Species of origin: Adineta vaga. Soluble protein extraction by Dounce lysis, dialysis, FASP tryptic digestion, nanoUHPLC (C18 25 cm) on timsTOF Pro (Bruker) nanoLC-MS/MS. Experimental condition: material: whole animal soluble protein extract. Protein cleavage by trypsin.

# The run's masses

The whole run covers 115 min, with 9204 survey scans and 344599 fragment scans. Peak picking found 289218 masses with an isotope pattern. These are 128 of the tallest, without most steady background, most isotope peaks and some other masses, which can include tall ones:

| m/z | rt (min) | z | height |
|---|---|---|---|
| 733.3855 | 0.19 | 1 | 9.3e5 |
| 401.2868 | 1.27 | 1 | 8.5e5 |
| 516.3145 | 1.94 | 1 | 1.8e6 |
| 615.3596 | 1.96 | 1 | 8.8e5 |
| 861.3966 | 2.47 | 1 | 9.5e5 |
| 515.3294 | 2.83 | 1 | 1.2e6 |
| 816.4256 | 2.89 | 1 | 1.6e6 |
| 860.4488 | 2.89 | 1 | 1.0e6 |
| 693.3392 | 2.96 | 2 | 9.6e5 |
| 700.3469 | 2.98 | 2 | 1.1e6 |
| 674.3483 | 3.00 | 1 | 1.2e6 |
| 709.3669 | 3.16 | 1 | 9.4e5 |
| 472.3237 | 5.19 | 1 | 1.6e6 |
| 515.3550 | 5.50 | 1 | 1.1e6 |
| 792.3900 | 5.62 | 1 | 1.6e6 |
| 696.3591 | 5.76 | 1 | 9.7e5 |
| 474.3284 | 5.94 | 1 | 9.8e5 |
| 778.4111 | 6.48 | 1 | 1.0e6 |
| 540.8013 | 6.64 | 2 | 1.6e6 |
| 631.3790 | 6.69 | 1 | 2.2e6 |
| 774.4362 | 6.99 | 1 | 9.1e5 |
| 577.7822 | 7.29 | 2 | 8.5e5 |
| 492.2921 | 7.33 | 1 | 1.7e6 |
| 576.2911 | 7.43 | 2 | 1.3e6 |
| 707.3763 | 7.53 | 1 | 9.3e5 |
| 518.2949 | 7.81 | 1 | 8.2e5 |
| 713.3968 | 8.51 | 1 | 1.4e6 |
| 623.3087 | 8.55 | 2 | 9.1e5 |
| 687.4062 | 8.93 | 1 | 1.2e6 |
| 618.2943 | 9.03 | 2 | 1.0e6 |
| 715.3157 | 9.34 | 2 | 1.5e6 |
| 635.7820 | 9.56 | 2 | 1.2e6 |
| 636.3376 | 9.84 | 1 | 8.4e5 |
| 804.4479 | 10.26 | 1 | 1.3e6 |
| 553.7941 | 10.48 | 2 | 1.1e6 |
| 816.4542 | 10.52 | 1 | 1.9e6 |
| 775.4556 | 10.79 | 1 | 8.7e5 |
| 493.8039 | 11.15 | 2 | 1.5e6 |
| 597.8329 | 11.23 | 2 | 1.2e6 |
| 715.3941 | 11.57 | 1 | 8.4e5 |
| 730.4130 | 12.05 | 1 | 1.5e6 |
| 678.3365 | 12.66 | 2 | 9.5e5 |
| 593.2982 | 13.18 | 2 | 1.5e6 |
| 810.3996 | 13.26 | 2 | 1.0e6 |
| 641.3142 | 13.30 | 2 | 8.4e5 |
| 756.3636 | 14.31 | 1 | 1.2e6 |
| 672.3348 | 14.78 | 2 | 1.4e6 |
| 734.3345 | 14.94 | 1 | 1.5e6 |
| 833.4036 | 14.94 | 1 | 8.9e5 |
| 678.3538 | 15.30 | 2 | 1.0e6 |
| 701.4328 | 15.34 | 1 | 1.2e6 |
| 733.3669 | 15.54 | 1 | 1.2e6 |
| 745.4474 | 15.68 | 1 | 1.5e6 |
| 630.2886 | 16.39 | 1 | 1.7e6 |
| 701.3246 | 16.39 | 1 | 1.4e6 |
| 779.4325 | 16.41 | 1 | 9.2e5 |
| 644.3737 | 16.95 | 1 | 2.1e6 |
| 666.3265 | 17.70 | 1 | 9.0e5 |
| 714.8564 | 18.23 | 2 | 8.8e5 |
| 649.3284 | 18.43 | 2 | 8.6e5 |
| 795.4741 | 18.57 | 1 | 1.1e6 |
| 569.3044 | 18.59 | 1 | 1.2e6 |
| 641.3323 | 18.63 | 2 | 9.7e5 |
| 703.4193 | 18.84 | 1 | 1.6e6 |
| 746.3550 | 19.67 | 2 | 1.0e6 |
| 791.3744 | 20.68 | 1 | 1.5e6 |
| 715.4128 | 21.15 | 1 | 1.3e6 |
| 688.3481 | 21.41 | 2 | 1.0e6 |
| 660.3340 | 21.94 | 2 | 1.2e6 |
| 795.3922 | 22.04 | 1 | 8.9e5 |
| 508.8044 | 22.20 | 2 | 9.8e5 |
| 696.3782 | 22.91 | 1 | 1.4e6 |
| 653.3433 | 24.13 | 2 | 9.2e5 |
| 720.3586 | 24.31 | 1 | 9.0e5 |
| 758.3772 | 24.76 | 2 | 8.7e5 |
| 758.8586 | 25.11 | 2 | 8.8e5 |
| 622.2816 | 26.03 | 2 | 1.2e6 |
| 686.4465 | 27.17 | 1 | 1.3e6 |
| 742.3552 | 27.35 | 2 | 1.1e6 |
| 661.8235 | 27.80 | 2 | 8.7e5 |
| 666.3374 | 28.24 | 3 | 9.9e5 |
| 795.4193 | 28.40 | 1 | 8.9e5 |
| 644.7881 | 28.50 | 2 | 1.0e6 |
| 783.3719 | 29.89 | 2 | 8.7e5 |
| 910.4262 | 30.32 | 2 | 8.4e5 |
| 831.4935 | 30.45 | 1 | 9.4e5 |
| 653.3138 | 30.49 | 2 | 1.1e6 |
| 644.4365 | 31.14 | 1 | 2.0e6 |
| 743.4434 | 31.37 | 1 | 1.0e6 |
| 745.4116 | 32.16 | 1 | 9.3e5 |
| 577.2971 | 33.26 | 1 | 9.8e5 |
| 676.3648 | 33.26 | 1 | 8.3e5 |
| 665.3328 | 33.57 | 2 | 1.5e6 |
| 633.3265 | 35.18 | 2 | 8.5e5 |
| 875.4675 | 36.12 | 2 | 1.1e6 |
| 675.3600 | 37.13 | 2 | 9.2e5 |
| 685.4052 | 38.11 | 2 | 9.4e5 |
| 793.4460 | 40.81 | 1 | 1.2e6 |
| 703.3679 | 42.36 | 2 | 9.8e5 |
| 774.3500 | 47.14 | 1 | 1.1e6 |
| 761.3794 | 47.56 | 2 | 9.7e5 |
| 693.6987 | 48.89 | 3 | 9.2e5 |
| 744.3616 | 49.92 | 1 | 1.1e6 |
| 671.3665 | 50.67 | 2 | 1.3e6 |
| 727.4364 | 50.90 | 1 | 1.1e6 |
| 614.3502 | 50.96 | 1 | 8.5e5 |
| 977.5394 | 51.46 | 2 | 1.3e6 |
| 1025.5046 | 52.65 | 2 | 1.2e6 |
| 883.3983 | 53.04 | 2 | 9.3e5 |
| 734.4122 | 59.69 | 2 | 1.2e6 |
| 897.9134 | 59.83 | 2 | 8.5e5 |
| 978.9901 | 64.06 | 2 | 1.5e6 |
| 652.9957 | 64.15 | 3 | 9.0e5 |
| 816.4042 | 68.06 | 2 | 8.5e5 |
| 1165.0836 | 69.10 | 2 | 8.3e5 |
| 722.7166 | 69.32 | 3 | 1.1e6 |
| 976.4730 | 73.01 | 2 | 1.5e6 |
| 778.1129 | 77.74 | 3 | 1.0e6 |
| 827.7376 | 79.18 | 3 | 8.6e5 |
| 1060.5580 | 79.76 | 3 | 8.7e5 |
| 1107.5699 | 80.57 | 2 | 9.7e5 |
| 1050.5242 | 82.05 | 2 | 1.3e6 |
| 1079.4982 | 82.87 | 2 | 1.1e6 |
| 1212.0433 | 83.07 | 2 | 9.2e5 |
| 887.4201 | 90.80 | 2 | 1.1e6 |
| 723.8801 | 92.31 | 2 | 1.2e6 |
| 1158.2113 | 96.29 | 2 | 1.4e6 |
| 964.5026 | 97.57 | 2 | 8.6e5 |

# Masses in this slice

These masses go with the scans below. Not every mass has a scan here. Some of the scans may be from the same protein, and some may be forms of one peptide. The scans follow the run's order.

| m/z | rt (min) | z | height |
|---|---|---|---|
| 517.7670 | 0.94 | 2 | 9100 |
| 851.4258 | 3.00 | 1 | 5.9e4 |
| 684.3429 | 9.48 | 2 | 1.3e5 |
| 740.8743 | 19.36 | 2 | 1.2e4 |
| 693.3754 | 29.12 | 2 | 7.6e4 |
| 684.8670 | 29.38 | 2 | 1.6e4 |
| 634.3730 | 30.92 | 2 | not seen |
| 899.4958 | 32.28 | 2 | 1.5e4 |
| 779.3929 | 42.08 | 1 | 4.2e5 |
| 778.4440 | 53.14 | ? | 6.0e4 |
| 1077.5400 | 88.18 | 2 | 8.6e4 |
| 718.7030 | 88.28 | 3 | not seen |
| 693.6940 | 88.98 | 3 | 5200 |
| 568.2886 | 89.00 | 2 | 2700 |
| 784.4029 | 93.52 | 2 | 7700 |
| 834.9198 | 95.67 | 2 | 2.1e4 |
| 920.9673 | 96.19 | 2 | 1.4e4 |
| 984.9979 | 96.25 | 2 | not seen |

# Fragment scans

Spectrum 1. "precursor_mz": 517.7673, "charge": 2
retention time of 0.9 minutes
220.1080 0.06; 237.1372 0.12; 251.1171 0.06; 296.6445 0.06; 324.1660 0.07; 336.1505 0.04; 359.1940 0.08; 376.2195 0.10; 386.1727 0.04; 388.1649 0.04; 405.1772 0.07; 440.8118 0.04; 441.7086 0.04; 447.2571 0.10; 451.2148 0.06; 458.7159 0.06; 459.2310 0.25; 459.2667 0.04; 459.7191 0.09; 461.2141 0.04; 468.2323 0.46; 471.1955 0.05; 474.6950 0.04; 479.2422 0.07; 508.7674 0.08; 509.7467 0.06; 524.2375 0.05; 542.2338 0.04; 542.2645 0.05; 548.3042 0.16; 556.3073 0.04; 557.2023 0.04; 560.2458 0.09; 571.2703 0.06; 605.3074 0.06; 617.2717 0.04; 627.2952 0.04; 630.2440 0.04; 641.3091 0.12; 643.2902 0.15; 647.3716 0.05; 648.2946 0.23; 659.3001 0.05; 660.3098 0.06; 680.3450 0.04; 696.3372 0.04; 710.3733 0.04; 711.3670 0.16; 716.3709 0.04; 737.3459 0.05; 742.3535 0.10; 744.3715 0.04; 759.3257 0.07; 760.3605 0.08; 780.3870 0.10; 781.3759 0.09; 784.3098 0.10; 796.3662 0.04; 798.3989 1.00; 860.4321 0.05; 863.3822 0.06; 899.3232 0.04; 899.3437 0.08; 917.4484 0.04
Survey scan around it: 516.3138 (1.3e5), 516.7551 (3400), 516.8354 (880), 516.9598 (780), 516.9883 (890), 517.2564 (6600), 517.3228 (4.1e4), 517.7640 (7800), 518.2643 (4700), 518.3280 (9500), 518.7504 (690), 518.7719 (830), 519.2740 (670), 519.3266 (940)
Best candidate: VHSYTATQK
Confidence in the match: 99%
From: Glyceraldehyde-3-phosphate dehydrogenase (EDS130_LOCUS20354, A0A814G483, Adineta ricciae)
Annotated peaks:
376.2195  y(3)
447.2571  y(4)
548.3042  y(5)
711.3670  y(6)
798.3989  y(7)
468.2323  y(8)++
237.1372  b(2)
324.1660  b(3)
760.3605  b(7)
359.1940  y(3)-NH3
780.3870  y(7)-H2O
781.3759  y(7)-NH3
917.4484  y(8)-H2O
459.2310  y(8)-H2O++
459.7191  y(8)-NH3++
641.3091  b(6)-H2O
742.3535  b(7)-H2O
508.7674  p-H2O++

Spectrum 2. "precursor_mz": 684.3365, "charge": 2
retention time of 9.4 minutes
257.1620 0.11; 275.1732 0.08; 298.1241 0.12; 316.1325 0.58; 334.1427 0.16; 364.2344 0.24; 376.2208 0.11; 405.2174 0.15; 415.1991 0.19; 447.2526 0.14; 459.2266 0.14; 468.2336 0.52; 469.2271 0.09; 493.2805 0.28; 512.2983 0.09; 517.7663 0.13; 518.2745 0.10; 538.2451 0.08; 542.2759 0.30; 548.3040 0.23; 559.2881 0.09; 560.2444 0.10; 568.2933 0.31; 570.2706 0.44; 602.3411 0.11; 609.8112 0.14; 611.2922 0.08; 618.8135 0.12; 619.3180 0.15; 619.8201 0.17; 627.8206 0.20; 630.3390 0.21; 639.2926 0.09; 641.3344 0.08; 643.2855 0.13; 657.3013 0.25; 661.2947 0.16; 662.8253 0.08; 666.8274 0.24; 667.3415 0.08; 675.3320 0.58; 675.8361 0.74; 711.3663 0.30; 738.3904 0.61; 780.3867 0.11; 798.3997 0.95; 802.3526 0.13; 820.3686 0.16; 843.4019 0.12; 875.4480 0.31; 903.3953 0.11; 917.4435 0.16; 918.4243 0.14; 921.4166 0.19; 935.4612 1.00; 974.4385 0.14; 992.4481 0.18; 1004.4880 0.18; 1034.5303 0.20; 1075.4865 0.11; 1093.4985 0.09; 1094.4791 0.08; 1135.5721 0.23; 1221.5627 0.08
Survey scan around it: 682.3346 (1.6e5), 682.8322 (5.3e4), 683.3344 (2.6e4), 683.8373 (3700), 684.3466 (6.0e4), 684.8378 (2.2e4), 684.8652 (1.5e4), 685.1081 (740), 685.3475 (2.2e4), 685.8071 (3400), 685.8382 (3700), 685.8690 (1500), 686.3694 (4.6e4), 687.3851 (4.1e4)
Relative to scan 1, this peptide measures about 333.14 Da heavier. Recurring here: scan 1's y(3), y(4), y(5), y(6), y(7) and y(8)++. Moved by the same mass: scan 1's b(2) to 570.2706 (b(5) here), b(3) to 657.3013 (b(6) here), b(7) to 1093.4985 (b(10) here).
Best candidate: MTTVHSYTATQK
Confidence in the match: 99%
From: Glyceraldehyde-3-phosphate dehydrogenase (EDS130_LOCUS20354, A0A814G483, Adineta ricciae)
Annotated peaks:
275.1732  y(2)
376.2208  y(3)
447.2526  y(4)
548.3040  y(5)
711.3663  y(6)
798.3997  y(7)
935.4612  y(8)
468.2336  y(8)++
1034.5303  y(9)
517.7663  y(9)++
1135.5721  y(10)
568.2933  y(10)++
618.8135  y(11)++
334.1427  b(3)
570.2706  b(5)
657.3013  b(6)
820.3686  b(7)
921.4166  b(8)
992.4481  b(9)
1093.4985  b(10)
1221.5627  b(11)
611.2922  b(11)++
257.1620  y(2)-H2O
780.3867  y(7)-H2O
917.4435  y(8)-H2O
918.4243  y(8)-NH3
459.2266  y(8)-H2O++
559.2881  y(10)-H2O++
609.8112  y(11)-H2O++
316.1325  b(3)-H2O
415.1991  b(4)-H2O
639.2926  b(6)-H2O
802.3526  b(7)-H2O
903.3953  b(8)-H2O
974.4385  b(9)-H2O
1075.4865  b(10)-H2O
538.2451  b(10)-H2O++
542.2759  a(5)
675.3320  p-H2O++
619.3180  y(11)++ M+1
619.8201  y(11)++ M+2
675.8361  p-H2O++ M+1

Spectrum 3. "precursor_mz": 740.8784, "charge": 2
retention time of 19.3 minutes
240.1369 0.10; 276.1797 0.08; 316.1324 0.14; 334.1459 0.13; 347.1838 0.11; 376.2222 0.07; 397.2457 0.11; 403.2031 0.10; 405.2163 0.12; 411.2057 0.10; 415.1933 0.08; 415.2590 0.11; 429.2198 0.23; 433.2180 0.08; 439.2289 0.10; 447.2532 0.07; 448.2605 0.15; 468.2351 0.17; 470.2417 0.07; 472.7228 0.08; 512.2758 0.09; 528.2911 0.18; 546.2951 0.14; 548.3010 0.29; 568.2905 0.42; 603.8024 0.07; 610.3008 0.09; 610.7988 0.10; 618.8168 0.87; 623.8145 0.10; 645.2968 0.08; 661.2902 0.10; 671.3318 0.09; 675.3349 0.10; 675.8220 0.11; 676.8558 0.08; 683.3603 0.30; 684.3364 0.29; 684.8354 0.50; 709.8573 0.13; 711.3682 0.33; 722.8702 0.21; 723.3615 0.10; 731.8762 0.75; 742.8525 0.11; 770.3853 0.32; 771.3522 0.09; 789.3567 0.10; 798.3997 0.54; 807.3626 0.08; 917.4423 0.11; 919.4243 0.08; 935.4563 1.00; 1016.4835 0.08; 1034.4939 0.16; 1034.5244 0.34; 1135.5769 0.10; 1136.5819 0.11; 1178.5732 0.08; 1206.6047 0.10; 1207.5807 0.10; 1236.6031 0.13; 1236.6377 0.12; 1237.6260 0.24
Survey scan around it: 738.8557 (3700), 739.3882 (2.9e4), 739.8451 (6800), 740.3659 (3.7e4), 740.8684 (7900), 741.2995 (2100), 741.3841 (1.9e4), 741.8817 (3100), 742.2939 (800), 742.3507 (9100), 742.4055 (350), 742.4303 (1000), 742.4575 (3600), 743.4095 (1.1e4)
Relative to scan 2, the neutral mass is about 113.08 Da heavier. Shared peaks include that scan's y(6), y(7), y(8), y(8)++, y(9), y(10), y(10)++ and y(11)++. Moved by the same mass: scan 2's b(5) to 683.3603 (b(6) here), b(6) to 770.3853 (b(7) here), b(8) to 1034.4939 (b(9) here), b(10) to 1206.6047 (b(11) here).
Best candidate: LMTTVHSYTATQK
Confidence in the match: 99%
From: Glyceraldehyde-3-phosphate dehydrogenase (EDS130_LOCUS20354, A0A814G483, Adineta ricciae)
Annotated peaks:
376.2222  y(3)
447.2532  y(4)
548.3010  y(5)
711.3682  y(6)
798.3997  y(7)
935.4563  y(8)
468.2351  y(8)++
1034.5244  y(9)
1135.5769  y(10)
568.2905  y(10)++
1236.6377  y(11)
618.8168  y(11)++
684.3364  y(12)++
546.2951  b(5)
683.3603  b(6)
770.3853  b(7)
1034.4939  b(9)
1206.6047  b(11)
603.8024  b(11)++
347.1838  y(6)-H2O++
917.4423  y(8)-H2O
610.3008  y(11)-NH3++
675.3349  y(12)-H2O++
675.8220  y(12)-NH3++
429.2198  b(4)-H2O
528.2911  b(5)-H2O
1016.4835  b(9)-H2O
731.8762  p-H2O++
316.1324  int(MTT-H2O)
334.1459  int(MTT)
439.2289  int(TTVH)
610.7988  y(11)-NH3++ M+1
1136.5819  y(10) M+1

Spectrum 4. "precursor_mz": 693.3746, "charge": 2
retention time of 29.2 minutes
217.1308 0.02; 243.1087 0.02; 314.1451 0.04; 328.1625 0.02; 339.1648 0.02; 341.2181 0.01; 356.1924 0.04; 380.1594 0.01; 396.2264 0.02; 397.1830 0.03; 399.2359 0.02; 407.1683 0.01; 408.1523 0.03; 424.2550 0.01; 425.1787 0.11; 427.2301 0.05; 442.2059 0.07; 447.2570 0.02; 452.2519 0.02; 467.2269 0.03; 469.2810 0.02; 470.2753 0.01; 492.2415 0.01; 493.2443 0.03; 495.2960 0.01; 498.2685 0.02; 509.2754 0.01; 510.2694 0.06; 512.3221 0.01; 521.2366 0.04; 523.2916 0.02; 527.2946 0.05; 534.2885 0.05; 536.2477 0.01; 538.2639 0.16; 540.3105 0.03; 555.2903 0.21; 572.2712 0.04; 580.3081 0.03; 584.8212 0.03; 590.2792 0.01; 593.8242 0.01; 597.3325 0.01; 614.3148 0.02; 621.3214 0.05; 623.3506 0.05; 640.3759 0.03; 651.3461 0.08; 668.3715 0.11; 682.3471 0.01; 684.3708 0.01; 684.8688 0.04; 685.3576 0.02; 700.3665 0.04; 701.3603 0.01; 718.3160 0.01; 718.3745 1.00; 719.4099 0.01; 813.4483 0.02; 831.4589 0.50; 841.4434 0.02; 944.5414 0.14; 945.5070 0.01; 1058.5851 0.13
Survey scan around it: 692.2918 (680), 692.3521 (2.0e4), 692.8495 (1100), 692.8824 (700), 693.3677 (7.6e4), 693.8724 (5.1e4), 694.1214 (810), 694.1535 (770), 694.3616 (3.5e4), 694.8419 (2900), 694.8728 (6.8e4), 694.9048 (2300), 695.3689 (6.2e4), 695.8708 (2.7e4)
Best candidate: GAAQNIIPSSTGAAK
Confidence in the match: 99%
From: Glyceraldehyde-3-phosphate dehydrogenase (EDS130_LOCUS20354, A0A814G483, Adineta ricciae)
Annotated peaks:
447.2570  y(5)
534.2885  y(6)
621.3214  y(7)
718.3745  y(8)
831.4589  y(9)
944.5414  y(10)
1058.5851  y(11)
593.8242  y(12)++
328.1625  b(4)
442.2059  b(5)
555.2903  b(6)
668.3715  b(7)
700.3665  y(8)-H2O
813.4483  y(9)-H2O
584.8212  y(12)-H2O++
425.1787  b(5)-NH3
538.2639  b(6)-NH3
651.3461  b(7)-NH3
527.2946  a(6)
640.3759  a(7)
684.3708  p-H2O++
243.1087  int(QN)
314.1451  int(AQN)
341.2181  int(NII)
356.1924  int(QNI)
427.2301  int(AQNI)
469.2810  int(QNII)

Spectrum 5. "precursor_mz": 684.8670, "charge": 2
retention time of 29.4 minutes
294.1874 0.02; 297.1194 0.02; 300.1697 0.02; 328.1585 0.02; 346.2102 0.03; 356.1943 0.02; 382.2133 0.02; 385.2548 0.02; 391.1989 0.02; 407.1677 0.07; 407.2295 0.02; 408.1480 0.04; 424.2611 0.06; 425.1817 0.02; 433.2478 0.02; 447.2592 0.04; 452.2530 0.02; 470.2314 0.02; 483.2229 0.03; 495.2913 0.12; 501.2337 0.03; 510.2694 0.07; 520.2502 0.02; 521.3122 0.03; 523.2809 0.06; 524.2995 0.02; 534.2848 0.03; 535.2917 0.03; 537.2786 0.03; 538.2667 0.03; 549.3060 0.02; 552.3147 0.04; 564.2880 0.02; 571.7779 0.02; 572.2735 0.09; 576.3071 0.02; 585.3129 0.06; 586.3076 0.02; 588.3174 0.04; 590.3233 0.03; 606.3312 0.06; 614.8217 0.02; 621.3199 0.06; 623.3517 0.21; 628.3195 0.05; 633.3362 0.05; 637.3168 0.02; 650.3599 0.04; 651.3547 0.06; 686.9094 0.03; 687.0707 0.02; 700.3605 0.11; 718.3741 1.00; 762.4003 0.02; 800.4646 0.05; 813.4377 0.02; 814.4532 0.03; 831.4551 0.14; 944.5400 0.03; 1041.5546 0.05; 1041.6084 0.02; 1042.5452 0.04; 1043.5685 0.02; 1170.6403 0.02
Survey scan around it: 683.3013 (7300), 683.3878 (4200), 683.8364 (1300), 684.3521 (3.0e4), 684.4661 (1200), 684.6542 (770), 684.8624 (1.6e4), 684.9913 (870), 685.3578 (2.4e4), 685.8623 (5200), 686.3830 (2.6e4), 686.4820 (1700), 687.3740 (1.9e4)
Against scan 4, the neutral mass is about 17.02 Da lighter. The peaks in common include scan 4's b(4), y(5), y(6), y(7), y(8), y(9) and y(10). Moved by the same mass, divided by the ion's charge: that scan's b(5) to 425.1817, b(6) to 538.2667, b(7) to 651.3547, y(11) to 1041.5546, y(12)++ to 585.3129.
Best candidate: GAAQN(-17.03)IIPSSTGAAK
Confidence in the match: 85%
From: Glyceraldehyde-3-phosphate dehydrogenase (EDS130_LOCUS20354, A0A814G483, Adineta ricciae)
Annotated peaks:
346.2102  y(4)
447.2592  y(5)
534.2848  y(6)
621.3199  y(7)
718.3741  y(8)
831.4551  y(9)
944.5400  y(10)
1041.5546  y(11)
585.3129  y(12)++
328.1585  b(4)
425.1817  b(5)
538.2667  b(6)
651.3547  b(7)
700.3605  y(8)-H2O
813.4377  y(9)-H2O
407.2295  y(9)-H2O++
576.3071  y(12)-H2O++
407.1677  b(5)-H2O
408.1480  b(5)-NH3
520.2502  b(6)-H2O
633.3362  b(7)-H2O
300.1697  a(4)
510.2694  a(6)
623.3517  a(7)
297.1194  int(AQN(-17.03))
452.2530  int(QN(-17.03)II)
501.2337  int(PSSTGA)

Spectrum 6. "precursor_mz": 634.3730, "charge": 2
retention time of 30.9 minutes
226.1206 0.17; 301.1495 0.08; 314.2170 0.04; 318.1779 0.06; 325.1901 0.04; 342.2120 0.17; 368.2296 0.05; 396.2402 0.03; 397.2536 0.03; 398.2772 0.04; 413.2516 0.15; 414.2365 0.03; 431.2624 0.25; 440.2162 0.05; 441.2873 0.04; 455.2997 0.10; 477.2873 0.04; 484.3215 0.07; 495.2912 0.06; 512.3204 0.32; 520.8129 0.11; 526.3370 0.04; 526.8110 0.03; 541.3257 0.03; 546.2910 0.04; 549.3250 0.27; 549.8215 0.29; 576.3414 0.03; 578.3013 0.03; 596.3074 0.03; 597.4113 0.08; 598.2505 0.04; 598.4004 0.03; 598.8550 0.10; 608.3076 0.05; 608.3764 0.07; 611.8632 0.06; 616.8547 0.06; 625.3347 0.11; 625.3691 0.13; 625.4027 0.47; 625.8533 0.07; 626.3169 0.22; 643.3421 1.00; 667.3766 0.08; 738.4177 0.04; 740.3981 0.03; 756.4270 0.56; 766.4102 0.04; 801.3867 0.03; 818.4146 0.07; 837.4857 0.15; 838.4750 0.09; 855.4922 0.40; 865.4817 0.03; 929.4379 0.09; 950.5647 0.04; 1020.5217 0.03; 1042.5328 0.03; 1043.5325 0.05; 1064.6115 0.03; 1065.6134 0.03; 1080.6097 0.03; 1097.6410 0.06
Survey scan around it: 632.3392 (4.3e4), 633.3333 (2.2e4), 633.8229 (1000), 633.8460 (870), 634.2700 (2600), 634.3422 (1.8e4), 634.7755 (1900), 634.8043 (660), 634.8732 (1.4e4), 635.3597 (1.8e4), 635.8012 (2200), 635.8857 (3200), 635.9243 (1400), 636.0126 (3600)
Best candidate: unknown

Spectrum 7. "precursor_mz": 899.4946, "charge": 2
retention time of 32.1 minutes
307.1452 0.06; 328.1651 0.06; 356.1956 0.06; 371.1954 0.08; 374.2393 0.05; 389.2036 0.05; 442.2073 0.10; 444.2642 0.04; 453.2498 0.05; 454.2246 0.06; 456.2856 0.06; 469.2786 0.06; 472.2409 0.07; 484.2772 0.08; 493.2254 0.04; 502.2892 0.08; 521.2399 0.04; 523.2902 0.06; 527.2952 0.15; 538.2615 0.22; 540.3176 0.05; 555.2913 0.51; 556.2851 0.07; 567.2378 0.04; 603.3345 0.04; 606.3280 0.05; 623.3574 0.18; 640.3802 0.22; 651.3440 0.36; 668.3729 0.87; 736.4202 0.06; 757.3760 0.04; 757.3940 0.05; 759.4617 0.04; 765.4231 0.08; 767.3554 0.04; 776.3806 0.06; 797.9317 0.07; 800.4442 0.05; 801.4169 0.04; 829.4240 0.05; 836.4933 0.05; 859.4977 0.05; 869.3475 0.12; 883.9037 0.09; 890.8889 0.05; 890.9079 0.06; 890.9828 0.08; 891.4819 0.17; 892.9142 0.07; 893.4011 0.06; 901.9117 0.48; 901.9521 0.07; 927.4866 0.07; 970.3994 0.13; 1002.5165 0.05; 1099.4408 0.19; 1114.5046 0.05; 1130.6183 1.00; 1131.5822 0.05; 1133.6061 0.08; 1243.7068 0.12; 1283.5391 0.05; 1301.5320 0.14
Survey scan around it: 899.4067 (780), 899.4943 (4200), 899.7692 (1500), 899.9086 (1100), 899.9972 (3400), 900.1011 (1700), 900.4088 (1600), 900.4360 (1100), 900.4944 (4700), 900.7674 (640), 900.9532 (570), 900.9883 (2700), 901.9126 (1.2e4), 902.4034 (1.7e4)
Best candidate: GAAQNIIPSSTGAAK(+57.02)AVGK
Confidence in the match: 35%
From: Glyceraldehyde-3-phosphate dehydrogenase (EDS130_LOCUS20354, A0A814G483, Adineta ricciae), if the peptide is right
Annotated peaks:
374.2393  y(4)
859.4977  y(9)
1130.6183  y(12)
1243.7068  y(13)
328.1651  b(4)
442.2073  b(5)
555.2913  b(6)
668.3729  b(7)
765.4231  b(8)
797.9317  b(17)++
538.2615  b(6)-NH3
651.3440  b(7)-NH3
527.2952  a(6)
640.3802  a(7)
890.9828  p-NH3++
356.1956  int(QNI)
469.2786  int(QNII)

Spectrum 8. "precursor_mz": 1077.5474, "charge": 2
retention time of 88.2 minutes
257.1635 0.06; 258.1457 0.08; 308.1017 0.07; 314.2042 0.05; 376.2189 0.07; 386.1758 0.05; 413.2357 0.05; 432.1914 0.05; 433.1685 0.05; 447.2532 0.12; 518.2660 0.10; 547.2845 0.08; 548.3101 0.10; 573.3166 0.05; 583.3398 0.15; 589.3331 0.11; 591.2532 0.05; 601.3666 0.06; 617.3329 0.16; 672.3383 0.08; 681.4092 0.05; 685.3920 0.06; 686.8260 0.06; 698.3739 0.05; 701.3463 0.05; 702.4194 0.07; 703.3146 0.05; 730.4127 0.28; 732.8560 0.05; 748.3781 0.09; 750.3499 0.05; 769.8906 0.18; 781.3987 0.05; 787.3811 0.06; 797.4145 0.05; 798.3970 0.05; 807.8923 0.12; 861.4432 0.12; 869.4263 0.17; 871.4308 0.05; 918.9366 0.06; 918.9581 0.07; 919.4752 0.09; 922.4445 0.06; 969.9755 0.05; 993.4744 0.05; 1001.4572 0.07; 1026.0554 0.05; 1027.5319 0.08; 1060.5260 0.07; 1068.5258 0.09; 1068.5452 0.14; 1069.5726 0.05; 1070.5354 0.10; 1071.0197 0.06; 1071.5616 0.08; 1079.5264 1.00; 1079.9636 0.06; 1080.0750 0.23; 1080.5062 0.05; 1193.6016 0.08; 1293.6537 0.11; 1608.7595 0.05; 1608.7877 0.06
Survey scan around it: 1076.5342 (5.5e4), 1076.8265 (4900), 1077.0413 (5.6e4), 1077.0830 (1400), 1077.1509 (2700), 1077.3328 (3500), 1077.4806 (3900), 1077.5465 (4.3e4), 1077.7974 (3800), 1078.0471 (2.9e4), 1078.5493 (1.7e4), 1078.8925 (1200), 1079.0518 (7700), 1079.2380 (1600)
Compared with scan 3, the neutral mass is about 673.34 Da heavier. Recurring here: that scan's y(3), y(4), y(5) and y(7). Moved by the same mass: scan 3's y(8) to 1608.7877 (y(14) here).
Best candidate: FGIVEALMTTVH(+57.02)SYTATQK
Confidence in the match: 70%
From: Glyceraldehyde-3-phosphate dehydrogenase (EDS130_LOCUS20354, A0A814G483, Adineta ricciae), if the peptide is right
Annotated peaks:
376.2189  y(3)
447.2532  y(4)
548.3101  y(5)
798.3970  y(7)
1293.6537  y(11)
1608.7877  y(14)
869.4263  y(15)++
918.9581  y(16)++
617.3329  b(6)
730.4127  b(7)
861.4432  b(8)
258.1457  y(2)-NH3
589.3331  a(6)
702.4194  a(7)
1068.5452  p-H2O++
413.2357  int(IVEA)

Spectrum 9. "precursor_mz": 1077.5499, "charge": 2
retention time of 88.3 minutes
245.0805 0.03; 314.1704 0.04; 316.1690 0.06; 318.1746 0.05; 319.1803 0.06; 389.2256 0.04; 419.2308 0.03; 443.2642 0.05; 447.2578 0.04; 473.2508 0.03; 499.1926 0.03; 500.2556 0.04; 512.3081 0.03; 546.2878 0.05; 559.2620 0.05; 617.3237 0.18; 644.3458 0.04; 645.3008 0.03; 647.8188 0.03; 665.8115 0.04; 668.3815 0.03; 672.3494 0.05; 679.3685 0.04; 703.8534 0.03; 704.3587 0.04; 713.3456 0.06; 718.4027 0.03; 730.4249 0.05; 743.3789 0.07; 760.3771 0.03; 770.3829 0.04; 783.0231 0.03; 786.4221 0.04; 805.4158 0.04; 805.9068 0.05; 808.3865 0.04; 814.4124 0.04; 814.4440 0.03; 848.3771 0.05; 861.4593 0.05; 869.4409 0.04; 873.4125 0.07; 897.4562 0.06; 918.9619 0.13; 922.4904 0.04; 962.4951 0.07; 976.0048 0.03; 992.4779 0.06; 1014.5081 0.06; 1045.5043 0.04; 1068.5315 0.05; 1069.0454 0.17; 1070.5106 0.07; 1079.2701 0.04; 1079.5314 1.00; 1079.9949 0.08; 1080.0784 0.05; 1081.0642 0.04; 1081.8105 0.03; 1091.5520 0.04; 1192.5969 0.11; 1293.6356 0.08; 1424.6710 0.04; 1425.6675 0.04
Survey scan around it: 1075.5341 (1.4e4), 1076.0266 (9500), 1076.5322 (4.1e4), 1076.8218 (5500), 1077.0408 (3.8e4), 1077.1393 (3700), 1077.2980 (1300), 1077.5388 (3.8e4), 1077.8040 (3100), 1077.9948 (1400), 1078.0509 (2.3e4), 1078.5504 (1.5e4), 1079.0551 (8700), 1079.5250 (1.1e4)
Best candidate: FGIVEALMTTVH(+57.02)SYTATQK
Confidence in the match: 70%
From: Glyceraldehyde-3-phosphate dehydrogenase (EDS130_LOCUS20354, A0A814G483, Adineta ricciae), if the peptide is right
Annotated peaks:
447.2578  y(4)
992.4779  y(8)
1091.5520  y(9)
1192.5969  y(10)
1293.6356  y(11)
1424.6710  y(12)
869.4409  y(15)++
918.9619  y(16)++
546.2878  b(5)
617.3237  b(6)
730.4249  b(7)
861.4593  b(8)
962.4951  b(9)
703.8534  y(12)-H2O++
760.3771  y(13)-H2O++
1068.5315  p-H2O++
1069.0454  p-NH3++
314.1704  int(EAL)
316.1690  int(ALM)
704.3587  y(12)-H2O++ M+1
1425.6675  y(12) M+1

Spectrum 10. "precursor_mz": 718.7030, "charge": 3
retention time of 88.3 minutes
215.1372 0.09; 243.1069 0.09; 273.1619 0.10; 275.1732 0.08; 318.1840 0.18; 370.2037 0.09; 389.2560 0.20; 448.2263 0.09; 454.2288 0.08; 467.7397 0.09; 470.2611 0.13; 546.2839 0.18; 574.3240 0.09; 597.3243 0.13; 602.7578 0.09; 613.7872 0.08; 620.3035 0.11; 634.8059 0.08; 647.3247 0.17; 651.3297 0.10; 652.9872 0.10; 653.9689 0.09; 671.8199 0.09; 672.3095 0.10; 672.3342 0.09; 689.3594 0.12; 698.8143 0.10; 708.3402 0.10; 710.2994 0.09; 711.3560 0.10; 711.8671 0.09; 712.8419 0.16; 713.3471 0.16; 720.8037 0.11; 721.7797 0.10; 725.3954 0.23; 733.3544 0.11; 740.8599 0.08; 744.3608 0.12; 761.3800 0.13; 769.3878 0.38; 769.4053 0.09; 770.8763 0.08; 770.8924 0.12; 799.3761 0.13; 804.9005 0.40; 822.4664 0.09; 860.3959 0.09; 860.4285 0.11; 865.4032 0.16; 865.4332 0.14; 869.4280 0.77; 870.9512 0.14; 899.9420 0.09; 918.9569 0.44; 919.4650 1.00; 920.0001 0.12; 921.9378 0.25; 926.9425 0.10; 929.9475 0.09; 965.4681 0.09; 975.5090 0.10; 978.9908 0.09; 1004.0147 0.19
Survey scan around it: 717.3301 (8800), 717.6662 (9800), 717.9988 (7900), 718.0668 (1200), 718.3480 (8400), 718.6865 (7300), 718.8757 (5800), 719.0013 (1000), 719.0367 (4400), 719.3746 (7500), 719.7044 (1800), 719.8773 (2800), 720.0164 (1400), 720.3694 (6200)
Best candidate: FGIVEALMTTVH(+57.02)SYTATQK
Confidence in the match: 65%
From: Glyceraldehyde-3-phosphate dehydrogenase (EDS130_LOCUS20354, A0A814G483, Adineta ricciae), if the peptide is right
Annotated peaks:
275.1732  y(2)
711.3560  y(6)
647.3247  y(11)++
712.8419  y(12)++
769.3878  y(13)++
804.9005  y(14)++
869.4280  y(15)++
918.9569  y(16)++
975.5090  y(17)++
1004.0147  y(18)++
318.1840  b(3)
546.2839  b(5)
860.4285  y(15)-H2O++
713.3471  y(12)++ M+1

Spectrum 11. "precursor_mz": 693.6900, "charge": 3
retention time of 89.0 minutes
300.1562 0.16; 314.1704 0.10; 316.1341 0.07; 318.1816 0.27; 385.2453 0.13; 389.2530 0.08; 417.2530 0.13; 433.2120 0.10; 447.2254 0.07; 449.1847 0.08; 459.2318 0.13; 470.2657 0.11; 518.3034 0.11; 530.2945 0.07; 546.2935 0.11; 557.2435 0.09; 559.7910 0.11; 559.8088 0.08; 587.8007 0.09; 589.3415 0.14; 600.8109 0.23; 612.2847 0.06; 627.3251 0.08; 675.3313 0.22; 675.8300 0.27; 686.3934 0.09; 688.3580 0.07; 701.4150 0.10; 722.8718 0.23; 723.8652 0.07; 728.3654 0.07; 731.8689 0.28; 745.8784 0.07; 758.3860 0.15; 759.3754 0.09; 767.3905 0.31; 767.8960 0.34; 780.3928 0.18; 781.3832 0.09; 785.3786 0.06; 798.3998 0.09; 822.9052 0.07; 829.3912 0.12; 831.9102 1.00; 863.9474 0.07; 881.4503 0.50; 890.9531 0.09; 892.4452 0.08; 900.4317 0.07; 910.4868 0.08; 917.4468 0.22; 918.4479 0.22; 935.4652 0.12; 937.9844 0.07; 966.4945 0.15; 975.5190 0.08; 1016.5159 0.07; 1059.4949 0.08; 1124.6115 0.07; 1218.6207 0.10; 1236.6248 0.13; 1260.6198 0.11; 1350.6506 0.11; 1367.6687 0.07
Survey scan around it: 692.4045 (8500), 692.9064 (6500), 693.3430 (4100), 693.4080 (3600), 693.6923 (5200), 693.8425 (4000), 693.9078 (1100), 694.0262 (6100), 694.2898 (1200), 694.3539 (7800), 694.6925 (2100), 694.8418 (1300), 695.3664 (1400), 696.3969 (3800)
Best candidate: no reliable match

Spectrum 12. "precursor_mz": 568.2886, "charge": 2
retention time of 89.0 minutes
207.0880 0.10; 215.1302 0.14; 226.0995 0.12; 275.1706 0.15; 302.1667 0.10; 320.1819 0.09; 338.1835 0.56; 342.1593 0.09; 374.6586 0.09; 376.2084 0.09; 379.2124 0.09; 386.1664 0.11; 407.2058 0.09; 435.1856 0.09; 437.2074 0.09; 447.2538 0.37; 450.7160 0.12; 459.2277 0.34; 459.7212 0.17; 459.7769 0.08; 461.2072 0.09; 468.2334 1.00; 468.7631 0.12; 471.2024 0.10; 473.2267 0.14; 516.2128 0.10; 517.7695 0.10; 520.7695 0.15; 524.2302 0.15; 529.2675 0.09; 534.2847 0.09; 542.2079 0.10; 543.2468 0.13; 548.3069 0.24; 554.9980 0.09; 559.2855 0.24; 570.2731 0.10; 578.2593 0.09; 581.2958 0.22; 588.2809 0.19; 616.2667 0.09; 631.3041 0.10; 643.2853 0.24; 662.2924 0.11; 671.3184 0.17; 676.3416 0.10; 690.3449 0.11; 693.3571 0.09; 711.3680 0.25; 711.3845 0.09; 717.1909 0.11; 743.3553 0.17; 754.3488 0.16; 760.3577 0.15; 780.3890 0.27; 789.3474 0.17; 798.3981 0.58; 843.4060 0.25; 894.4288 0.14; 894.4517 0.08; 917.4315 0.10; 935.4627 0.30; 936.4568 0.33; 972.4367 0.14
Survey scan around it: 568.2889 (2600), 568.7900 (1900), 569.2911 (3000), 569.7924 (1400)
Against scan 1, this peptide measures about 101.04 Da heavier. Shared peaks include scan 1's y(4), y(5), y(6), y(7) and y(8)++. Shifted by that mass: that scan's b(2) to 338.1835 (b(3) here).
Best candidate: TVHSYTATQK
Confidence in the match: 99%
From: Glyceraldehyde-3-phosphate dehydrogenase (EDS130_LOCUS20354, A0A814G483, Adineta ricciae)
Annotated peaks:
275.1706  y(2)
447.2538  y(4)
548.3069  y(5)
711.3680  y(6)
798.3981  y(7)
935.4627  y(8)
468.2334  y(8)++
517.7695  y(9)++
338.1835  b(3)
588.2809  b(5)
760.3577  b(7)
693.3571  y(6)-H2O
780.3890  y(7)-H2O
917.4315  y(8)-H2O
459.2277  y(8)-H2O++
459.7212  y(8)-NH3++
407.2058  b(4)-H2O
570.2731  b(5)-H2O
671.3184  b(6)-H2O
843.4060  b(8)-H2O
972.4367  b(9)-NH3
559.2855  p-H2O++

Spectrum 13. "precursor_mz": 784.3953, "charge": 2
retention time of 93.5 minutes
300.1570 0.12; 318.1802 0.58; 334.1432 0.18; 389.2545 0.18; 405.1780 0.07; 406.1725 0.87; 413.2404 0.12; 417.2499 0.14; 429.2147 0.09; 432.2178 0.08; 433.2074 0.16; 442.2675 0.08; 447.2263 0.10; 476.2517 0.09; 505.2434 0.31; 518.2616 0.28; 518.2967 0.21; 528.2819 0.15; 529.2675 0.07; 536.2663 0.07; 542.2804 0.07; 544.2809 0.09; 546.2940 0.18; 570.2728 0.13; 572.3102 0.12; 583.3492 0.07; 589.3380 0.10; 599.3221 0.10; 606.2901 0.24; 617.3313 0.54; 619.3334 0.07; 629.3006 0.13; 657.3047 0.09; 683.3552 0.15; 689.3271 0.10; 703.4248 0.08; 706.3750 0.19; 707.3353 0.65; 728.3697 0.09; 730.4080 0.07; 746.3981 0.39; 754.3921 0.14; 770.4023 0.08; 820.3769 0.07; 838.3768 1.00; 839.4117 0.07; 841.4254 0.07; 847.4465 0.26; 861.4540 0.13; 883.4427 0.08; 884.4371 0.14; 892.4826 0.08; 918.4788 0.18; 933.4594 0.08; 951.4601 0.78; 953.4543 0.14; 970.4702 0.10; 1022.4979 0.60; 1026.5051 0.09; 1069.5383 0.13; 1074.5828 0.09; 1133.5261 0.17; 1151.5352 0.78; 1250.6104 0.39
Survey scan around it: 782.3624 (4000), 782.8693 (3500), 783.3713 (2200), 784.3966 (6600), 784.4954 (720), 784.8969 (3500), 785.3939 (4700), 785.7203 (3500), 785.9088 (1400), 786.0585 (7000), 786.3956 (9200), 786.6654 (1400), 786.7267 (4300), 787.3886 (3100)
Best candidate: FGIVEALMTTVHSY
Confidence in the match: 99%
From: Glyceraldehyde-3-phosphate dehydrogenase (EDS130_LOCUS20354, A0A814G483, Adineta ricciae)
Annotated peaks:
406.1725  y(3)
505.2434  y(4)
606.2901  y(5)
707.3353  y(6)
838.3768  y(7)
951.4601  y(8)
1022.4979  y(9)
1151.5352  y(10)
1250.6104  y(11)
318.1802  b(3)
417.2499  b(4)
546.2940  b(5)
617.3313  b(6)
730.4080  b(7)
861.4540  b(8)
689.3271  y(6)-H2O
933.4594  y(8)-H2O
1133.5261  y(10)-H2O
528.2819  b(5)-H2O
599.3221  b(6)-H2O
389.2545  a(4)
518.2967  a(5)
589.3380  a(6)
300.1570  int(VEA)
334.1432  int(MTT)
413.2404  int(IVEA)
447.2263  int(LMTT)

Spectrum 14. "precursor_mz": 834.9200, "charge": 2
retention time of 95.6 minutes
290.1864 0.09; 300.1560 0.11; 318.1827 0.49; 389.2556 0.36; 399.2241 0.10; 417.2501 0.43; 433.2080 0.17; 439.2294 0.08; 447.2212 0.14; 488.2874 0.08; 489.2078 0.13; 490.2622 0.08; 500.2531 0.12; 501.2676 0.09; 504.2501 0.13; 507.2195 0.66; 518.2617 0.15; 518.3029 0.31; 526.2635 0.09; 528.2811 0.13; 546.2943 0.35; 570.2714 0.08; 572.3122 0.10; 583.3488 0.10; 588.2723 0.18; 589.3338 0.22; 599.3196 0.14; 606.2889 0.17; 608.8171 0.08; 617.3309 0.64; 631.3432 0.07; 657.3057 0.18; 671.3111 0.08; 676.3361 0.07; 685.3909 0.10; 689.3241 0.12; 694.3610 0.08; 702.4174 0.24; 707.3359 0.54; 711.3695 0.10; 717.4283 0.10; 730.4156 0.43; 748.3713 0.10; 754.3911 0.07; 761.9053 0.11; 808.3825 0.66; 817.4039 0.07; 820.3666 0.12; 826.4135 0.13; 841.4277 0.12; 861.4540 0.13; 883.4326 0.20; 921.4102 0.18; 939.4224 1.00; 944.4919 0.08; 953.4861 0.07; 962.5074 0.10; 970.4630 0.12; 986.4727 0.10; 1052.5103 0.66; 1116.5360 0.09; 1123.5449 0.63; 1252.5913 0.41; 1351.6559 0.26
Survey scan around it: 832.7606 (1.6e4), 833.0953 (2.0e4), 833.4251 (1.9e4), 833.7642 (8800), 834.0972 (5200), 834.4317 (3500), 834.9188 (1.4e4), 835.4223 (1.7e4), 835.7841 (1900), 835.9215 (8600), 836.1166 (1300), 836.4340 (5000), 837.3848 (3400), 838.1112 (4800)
Compared with scan 13, the neutral mass is about 101.05 Da heavier. Recurring here: that scan's b(3), b(4), b(5), b(6), b(7) and b(8). Moved by the same mass: that scan's y(3) to 507.2195 (y(4) here), y(4) to 606.2889 (y(5) here), y(5) to 707.3359 (y(6) here), y(6) to 808.3825 (y(7) here), y(7) to 939.4224 (y(8) here).
Best candidate: FGIVEALMTTVHSYT
Confidence in the match: 99%
From: Glyceraldehyde-3-phosphate dehydrogenase (EDS130_LOCUS20354, A0A814G483, Adineta ricciae)
Annotated peaks:
507.2195  y(4)
606.2889  y(5)
707.3359  y(6)
808.3825  y(7)
939.4224  y(8)
1052.5103  y(9)
1123.5449  y(10)
1252.5913  y(11)
1351.6559  y(12)
676.3361  y(12)++
318.1827  b(3)
417.2501  b(4)
546.2943  b(5)
617.3309  b(6)
730.4156  b(7)
861.4540  b(8)
962.5074  b(9)
489.2078  y(4)-H2O
588.2723  y(5)-H2O
689.3241  y(6)-H2O
921.4102  y(8)-H2O
528.2811  b(5)-H2O
599.3196  b(6)-H2O
944.4919  b(9)-H2O
290.1864  a(3)
389.2556  a(4)
589.3338  a(6)
702.4174  a(7)
826.4135  p-NH3++
300.1560  int(VEA)
399.2241  int(GIVE)
439.2294  int(TTVH)

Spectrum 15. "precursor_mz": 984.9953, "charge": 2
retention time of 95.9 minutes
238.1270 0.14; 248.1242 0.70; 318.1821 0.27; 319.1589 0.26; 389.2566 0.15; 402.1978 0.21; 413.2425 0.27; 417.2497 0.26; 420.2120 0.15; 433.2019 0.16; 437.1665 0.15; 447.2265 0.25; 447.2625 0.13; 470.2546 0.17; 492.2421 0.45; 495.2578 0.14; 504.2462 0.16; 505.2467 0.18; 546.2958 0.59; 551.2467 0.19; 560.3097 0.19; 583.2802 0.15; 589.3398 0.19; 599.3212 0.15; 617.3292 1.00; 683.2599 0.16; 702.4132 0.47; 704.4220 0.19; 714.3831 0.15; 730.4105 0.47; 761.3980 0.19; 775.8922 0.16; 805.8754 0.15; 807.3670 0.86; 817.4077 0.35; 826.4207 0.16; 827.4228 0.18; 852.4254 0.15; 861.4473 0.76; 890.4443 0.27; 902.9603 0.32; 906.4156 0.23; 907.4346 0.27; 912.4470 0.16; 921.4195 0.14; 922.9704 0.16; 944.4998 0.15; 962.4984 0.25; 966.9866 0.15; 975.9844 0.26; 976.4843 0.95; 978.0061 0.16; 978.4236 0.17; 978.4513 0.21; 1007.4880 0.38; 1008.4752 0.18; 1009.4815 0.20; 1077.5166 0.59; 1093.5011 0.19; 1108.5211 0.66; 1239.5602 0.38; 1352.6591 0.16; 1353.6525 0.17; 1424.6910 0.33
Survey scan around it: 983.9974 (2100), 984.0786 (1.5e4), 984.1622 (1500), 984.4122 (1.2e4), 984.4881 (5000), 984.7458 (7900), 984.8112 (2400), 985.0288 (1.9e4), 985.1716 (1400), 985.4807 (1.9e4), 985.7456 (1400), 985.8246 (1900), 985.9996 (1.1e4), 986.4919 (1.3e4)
Relative to scan 14, this peptide measures about 300.15 Da heavier. The peaks in common include scan 14's b(3), b(4), b(5), b(6), b(7), b(8) and b(9). Moved by the same mass: that scan's y(4) to 807.3670 (y(7) here), y(6) to 1007.4880 (y(9) here), y(7) to 1108.5211 (y(10) here), y(8) to 1239.5602 (y(11) here), y(9) to 1352.6591 (y(12) here).
Best candidate: FGIVEALMTTVHSYTATQ
Confidence in the match: 99%
From: Glyceraldehyde-3-phosphate dehydrogenase (EDS130_LOCUS20354, A0A814G483, Adineta ricciae)
Annotated peaks:
248.1242  y(2)
319.1589  y(3)
420.2120  y(4)
583.2802  y(5)
807.3670  y(7)
906.4156  y(8)
1007.4880  y(9)
504.2462  y(9)++
1108.5211  y(10)
1239.5602  y(11)
1352.6591  y(12)
318.1821  b(3)
417.2497  b(4)
546.2958  b(5)
617.3292  b(6)
730.4105  b(7)
861.4473  b(8)
962.4984  b(9)
402.1978  y(4)-H2O
817.4077  y(15)-H2O++
599.3212  b(6)-H2O
944.4998  b(9)-H2O
852.4254  b(16)-H2O++
902.9603  b(17)-H2O++
389.2566  a(4)
975.9844  p-H2O++
976.4843  p-NH3++
413.2425  int(IVEA)
447.2265  int(LMTT)
1353.6525  y(12) M+1

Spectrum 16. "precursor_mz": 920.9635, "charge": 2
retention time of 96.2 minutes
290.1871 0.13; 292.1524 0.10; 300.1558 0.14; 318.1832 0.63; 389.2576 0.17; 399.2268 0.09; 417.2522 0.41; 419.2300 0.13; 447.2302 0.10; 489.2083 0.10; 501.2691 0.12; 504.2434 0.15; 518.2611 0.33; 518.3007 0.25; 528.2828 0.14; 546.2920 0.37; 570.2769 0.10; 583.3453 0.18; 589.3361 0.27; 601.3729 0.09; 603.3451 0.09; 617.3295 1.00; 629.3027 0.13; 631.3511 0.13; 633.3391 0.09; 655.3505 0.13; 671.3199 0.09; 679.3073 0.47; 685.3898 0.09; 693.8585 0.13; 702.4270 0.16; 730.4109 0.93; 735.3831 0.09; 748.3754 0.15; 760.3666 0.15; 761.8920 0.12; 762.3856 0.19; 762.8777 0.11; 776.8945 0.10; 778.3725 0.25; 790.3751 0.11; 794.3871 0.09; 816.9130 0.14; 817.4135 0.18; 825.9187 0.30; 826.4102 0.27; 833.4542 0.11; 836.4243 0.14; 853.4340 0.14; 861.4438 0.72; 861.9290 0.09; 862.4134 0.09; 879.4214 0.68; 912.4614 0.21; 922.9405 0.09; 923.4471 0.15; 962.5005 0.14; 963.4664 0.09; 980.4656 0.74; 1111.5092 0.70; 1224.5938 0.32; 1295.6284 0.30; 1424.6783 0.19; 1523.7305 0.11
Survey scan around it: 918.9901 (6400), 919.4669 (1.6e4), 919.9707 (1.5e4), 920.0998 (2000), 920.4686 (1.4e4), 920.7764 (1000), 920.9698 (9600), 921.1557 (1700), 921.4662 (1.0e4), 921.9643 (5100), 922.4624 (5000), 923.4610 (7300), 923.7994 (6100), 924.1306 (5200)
Compared with scan 15, this peptide measures about 128.06 Da lighter. The peaks in common include that scan's b(3), b(4), b(5), b(6), b(7), b(8) and b(9). Moved by the same mass: that scan's y(4) to 292.1524 (y(3) here), y(7) to 679.3073 (y(6) here), y(9) to 879.4214 (y(8) here), y(10) to 980.4656 (y(9) here), y(11) to 1111.5092 (y(10) here).
Best candidate: FGIVEALMTTVHSYTAT
Confidence in the match: 99%
From: Glyceraldehyde-3-phosphate dehydrogenase (EDS130_LOCUS20354, A0A814G483, Adineta ricciae)
Annotated peaks:
292.1524  y(3)
679.3073  y(6)
778.3725  y(7)
879.4214  y(8)
980.4656  y(9)
1111.5092  y(10)
1224.5938  y(11)
1295.6284  y(12)
1424.6783  y(13)
1523.7305  y(14)
762.3856  y(14)++
318.1832  b(3)
417.2522  b(4)
546.2920  b(5)
617.3295  b(6)
730.4109  b(7)
861.4438  b(8)
962.5005  b(9)
693.8585  b(13)++
825.9187  b(15)++
760.3666  y(7)-H2O
528.2828  b(5)-H2O
816.9130  b(15)-H2O++
290.1871  a(3)
389.2576  a(4)
518.3007  a(5)
589.3361  a(6)
833.4542  a(8)
912.4614  p-NH3++
300.1558  int(VEA)
399.2268  int(GIVE)
447.2302  int(LMTT)
489.2083  int(HSYT)
817.4135  b(15)-H2O++ M+1

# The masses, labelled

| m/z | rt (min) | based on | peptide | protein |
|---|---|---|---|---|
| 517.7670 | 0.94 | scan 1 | VHSYTATQK | Glyceraldehyde-3-phosphate dehydrogenase (A0A814G483) |
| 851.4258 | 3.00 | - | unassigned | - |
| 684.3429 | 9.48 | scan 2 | MTTVHSYTATQK | Glyceraldehyde-3-phosphate dehydrogenase (A0A814G483) |
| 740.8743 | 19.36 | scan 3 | LMTTVHSYTATQK | Glyceraldehyde-3-phosphate dehydrogenase (A0A814G483) |
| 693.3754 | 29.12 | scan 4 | GAAQNIIPSSTGAAK | Glyceraldehyde-3-phosphate dehydrogenase (A0A814G483) |
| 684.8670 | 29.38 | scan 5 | GAAQN(-17.03)IIPSSTGAAK | Glyceraldehyde-3-phosphate dehydrogenase (A0A814G483) |
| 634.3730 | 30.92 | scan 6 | unassigned | - |
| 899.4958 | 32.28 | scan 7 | GAAQNIIPSSTGAAK(+57.02)AVGK (only a guess) | Glyceraldehyde-3-phosphate dehydrogenase (A0A814G483), if the peptide is right |
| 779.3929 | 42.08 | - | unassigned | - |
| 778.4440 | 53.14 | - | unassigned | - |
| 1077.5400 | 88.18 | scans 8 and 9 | FGIVEALMTTVH(+57.02)SYTATQK (uncertain) | Glyceraldehyde-3-phosphate dehydrogenase (A0A814G483), if the peptide is right |
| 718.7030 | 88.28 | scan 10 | FGIVEALMTTVH(+57.02)SYTATQK (uncertain) | Glyceraldehyde-3-phosphate dehydrogenase (A0A814G483), if the peptide is right |
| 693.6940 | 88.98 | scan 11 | unassigned | - |
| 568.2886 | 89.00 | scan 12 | TVHSYTATQK | Glyceraldehyde-3-phosphate dehydrogenase (A0A814G483) |
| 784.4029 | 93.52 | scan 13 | FGIVEALMTTVHSY | Glyceraldehyde-3-phosphate dehydrogenase (A0A814G483) |
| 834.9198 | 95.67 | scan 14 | FGIVEALMTTVHSYT | Glyceraldehyde-3-phosphate dehydrogenase (A0A814G483) |
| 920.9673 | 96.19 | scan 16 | FGIVEALMTTVHSYTAT | Glyceraldehyde-3-phosphate dehydrogenase (A0A814G483) |
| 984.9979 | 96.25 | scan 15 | FGIVEALMTTVHSYTATQ | Glyceraldehyde-3-phosphate dehydrogenase (A0A814G483) |

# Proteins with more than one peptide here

- Scans 1, 2, 3, 4, 5, 12, 13, 14, 15 and 16: 9 peptides of Glyceraldehyde-3-phosphate dehydrogenase (EDS130_LOCUS20354, A0A814G483, Adineta ricciae). These scans cover residues 169-187 and 202-216 of its 339 residues. Scans 7, 8, 9 and 10 may belong here too.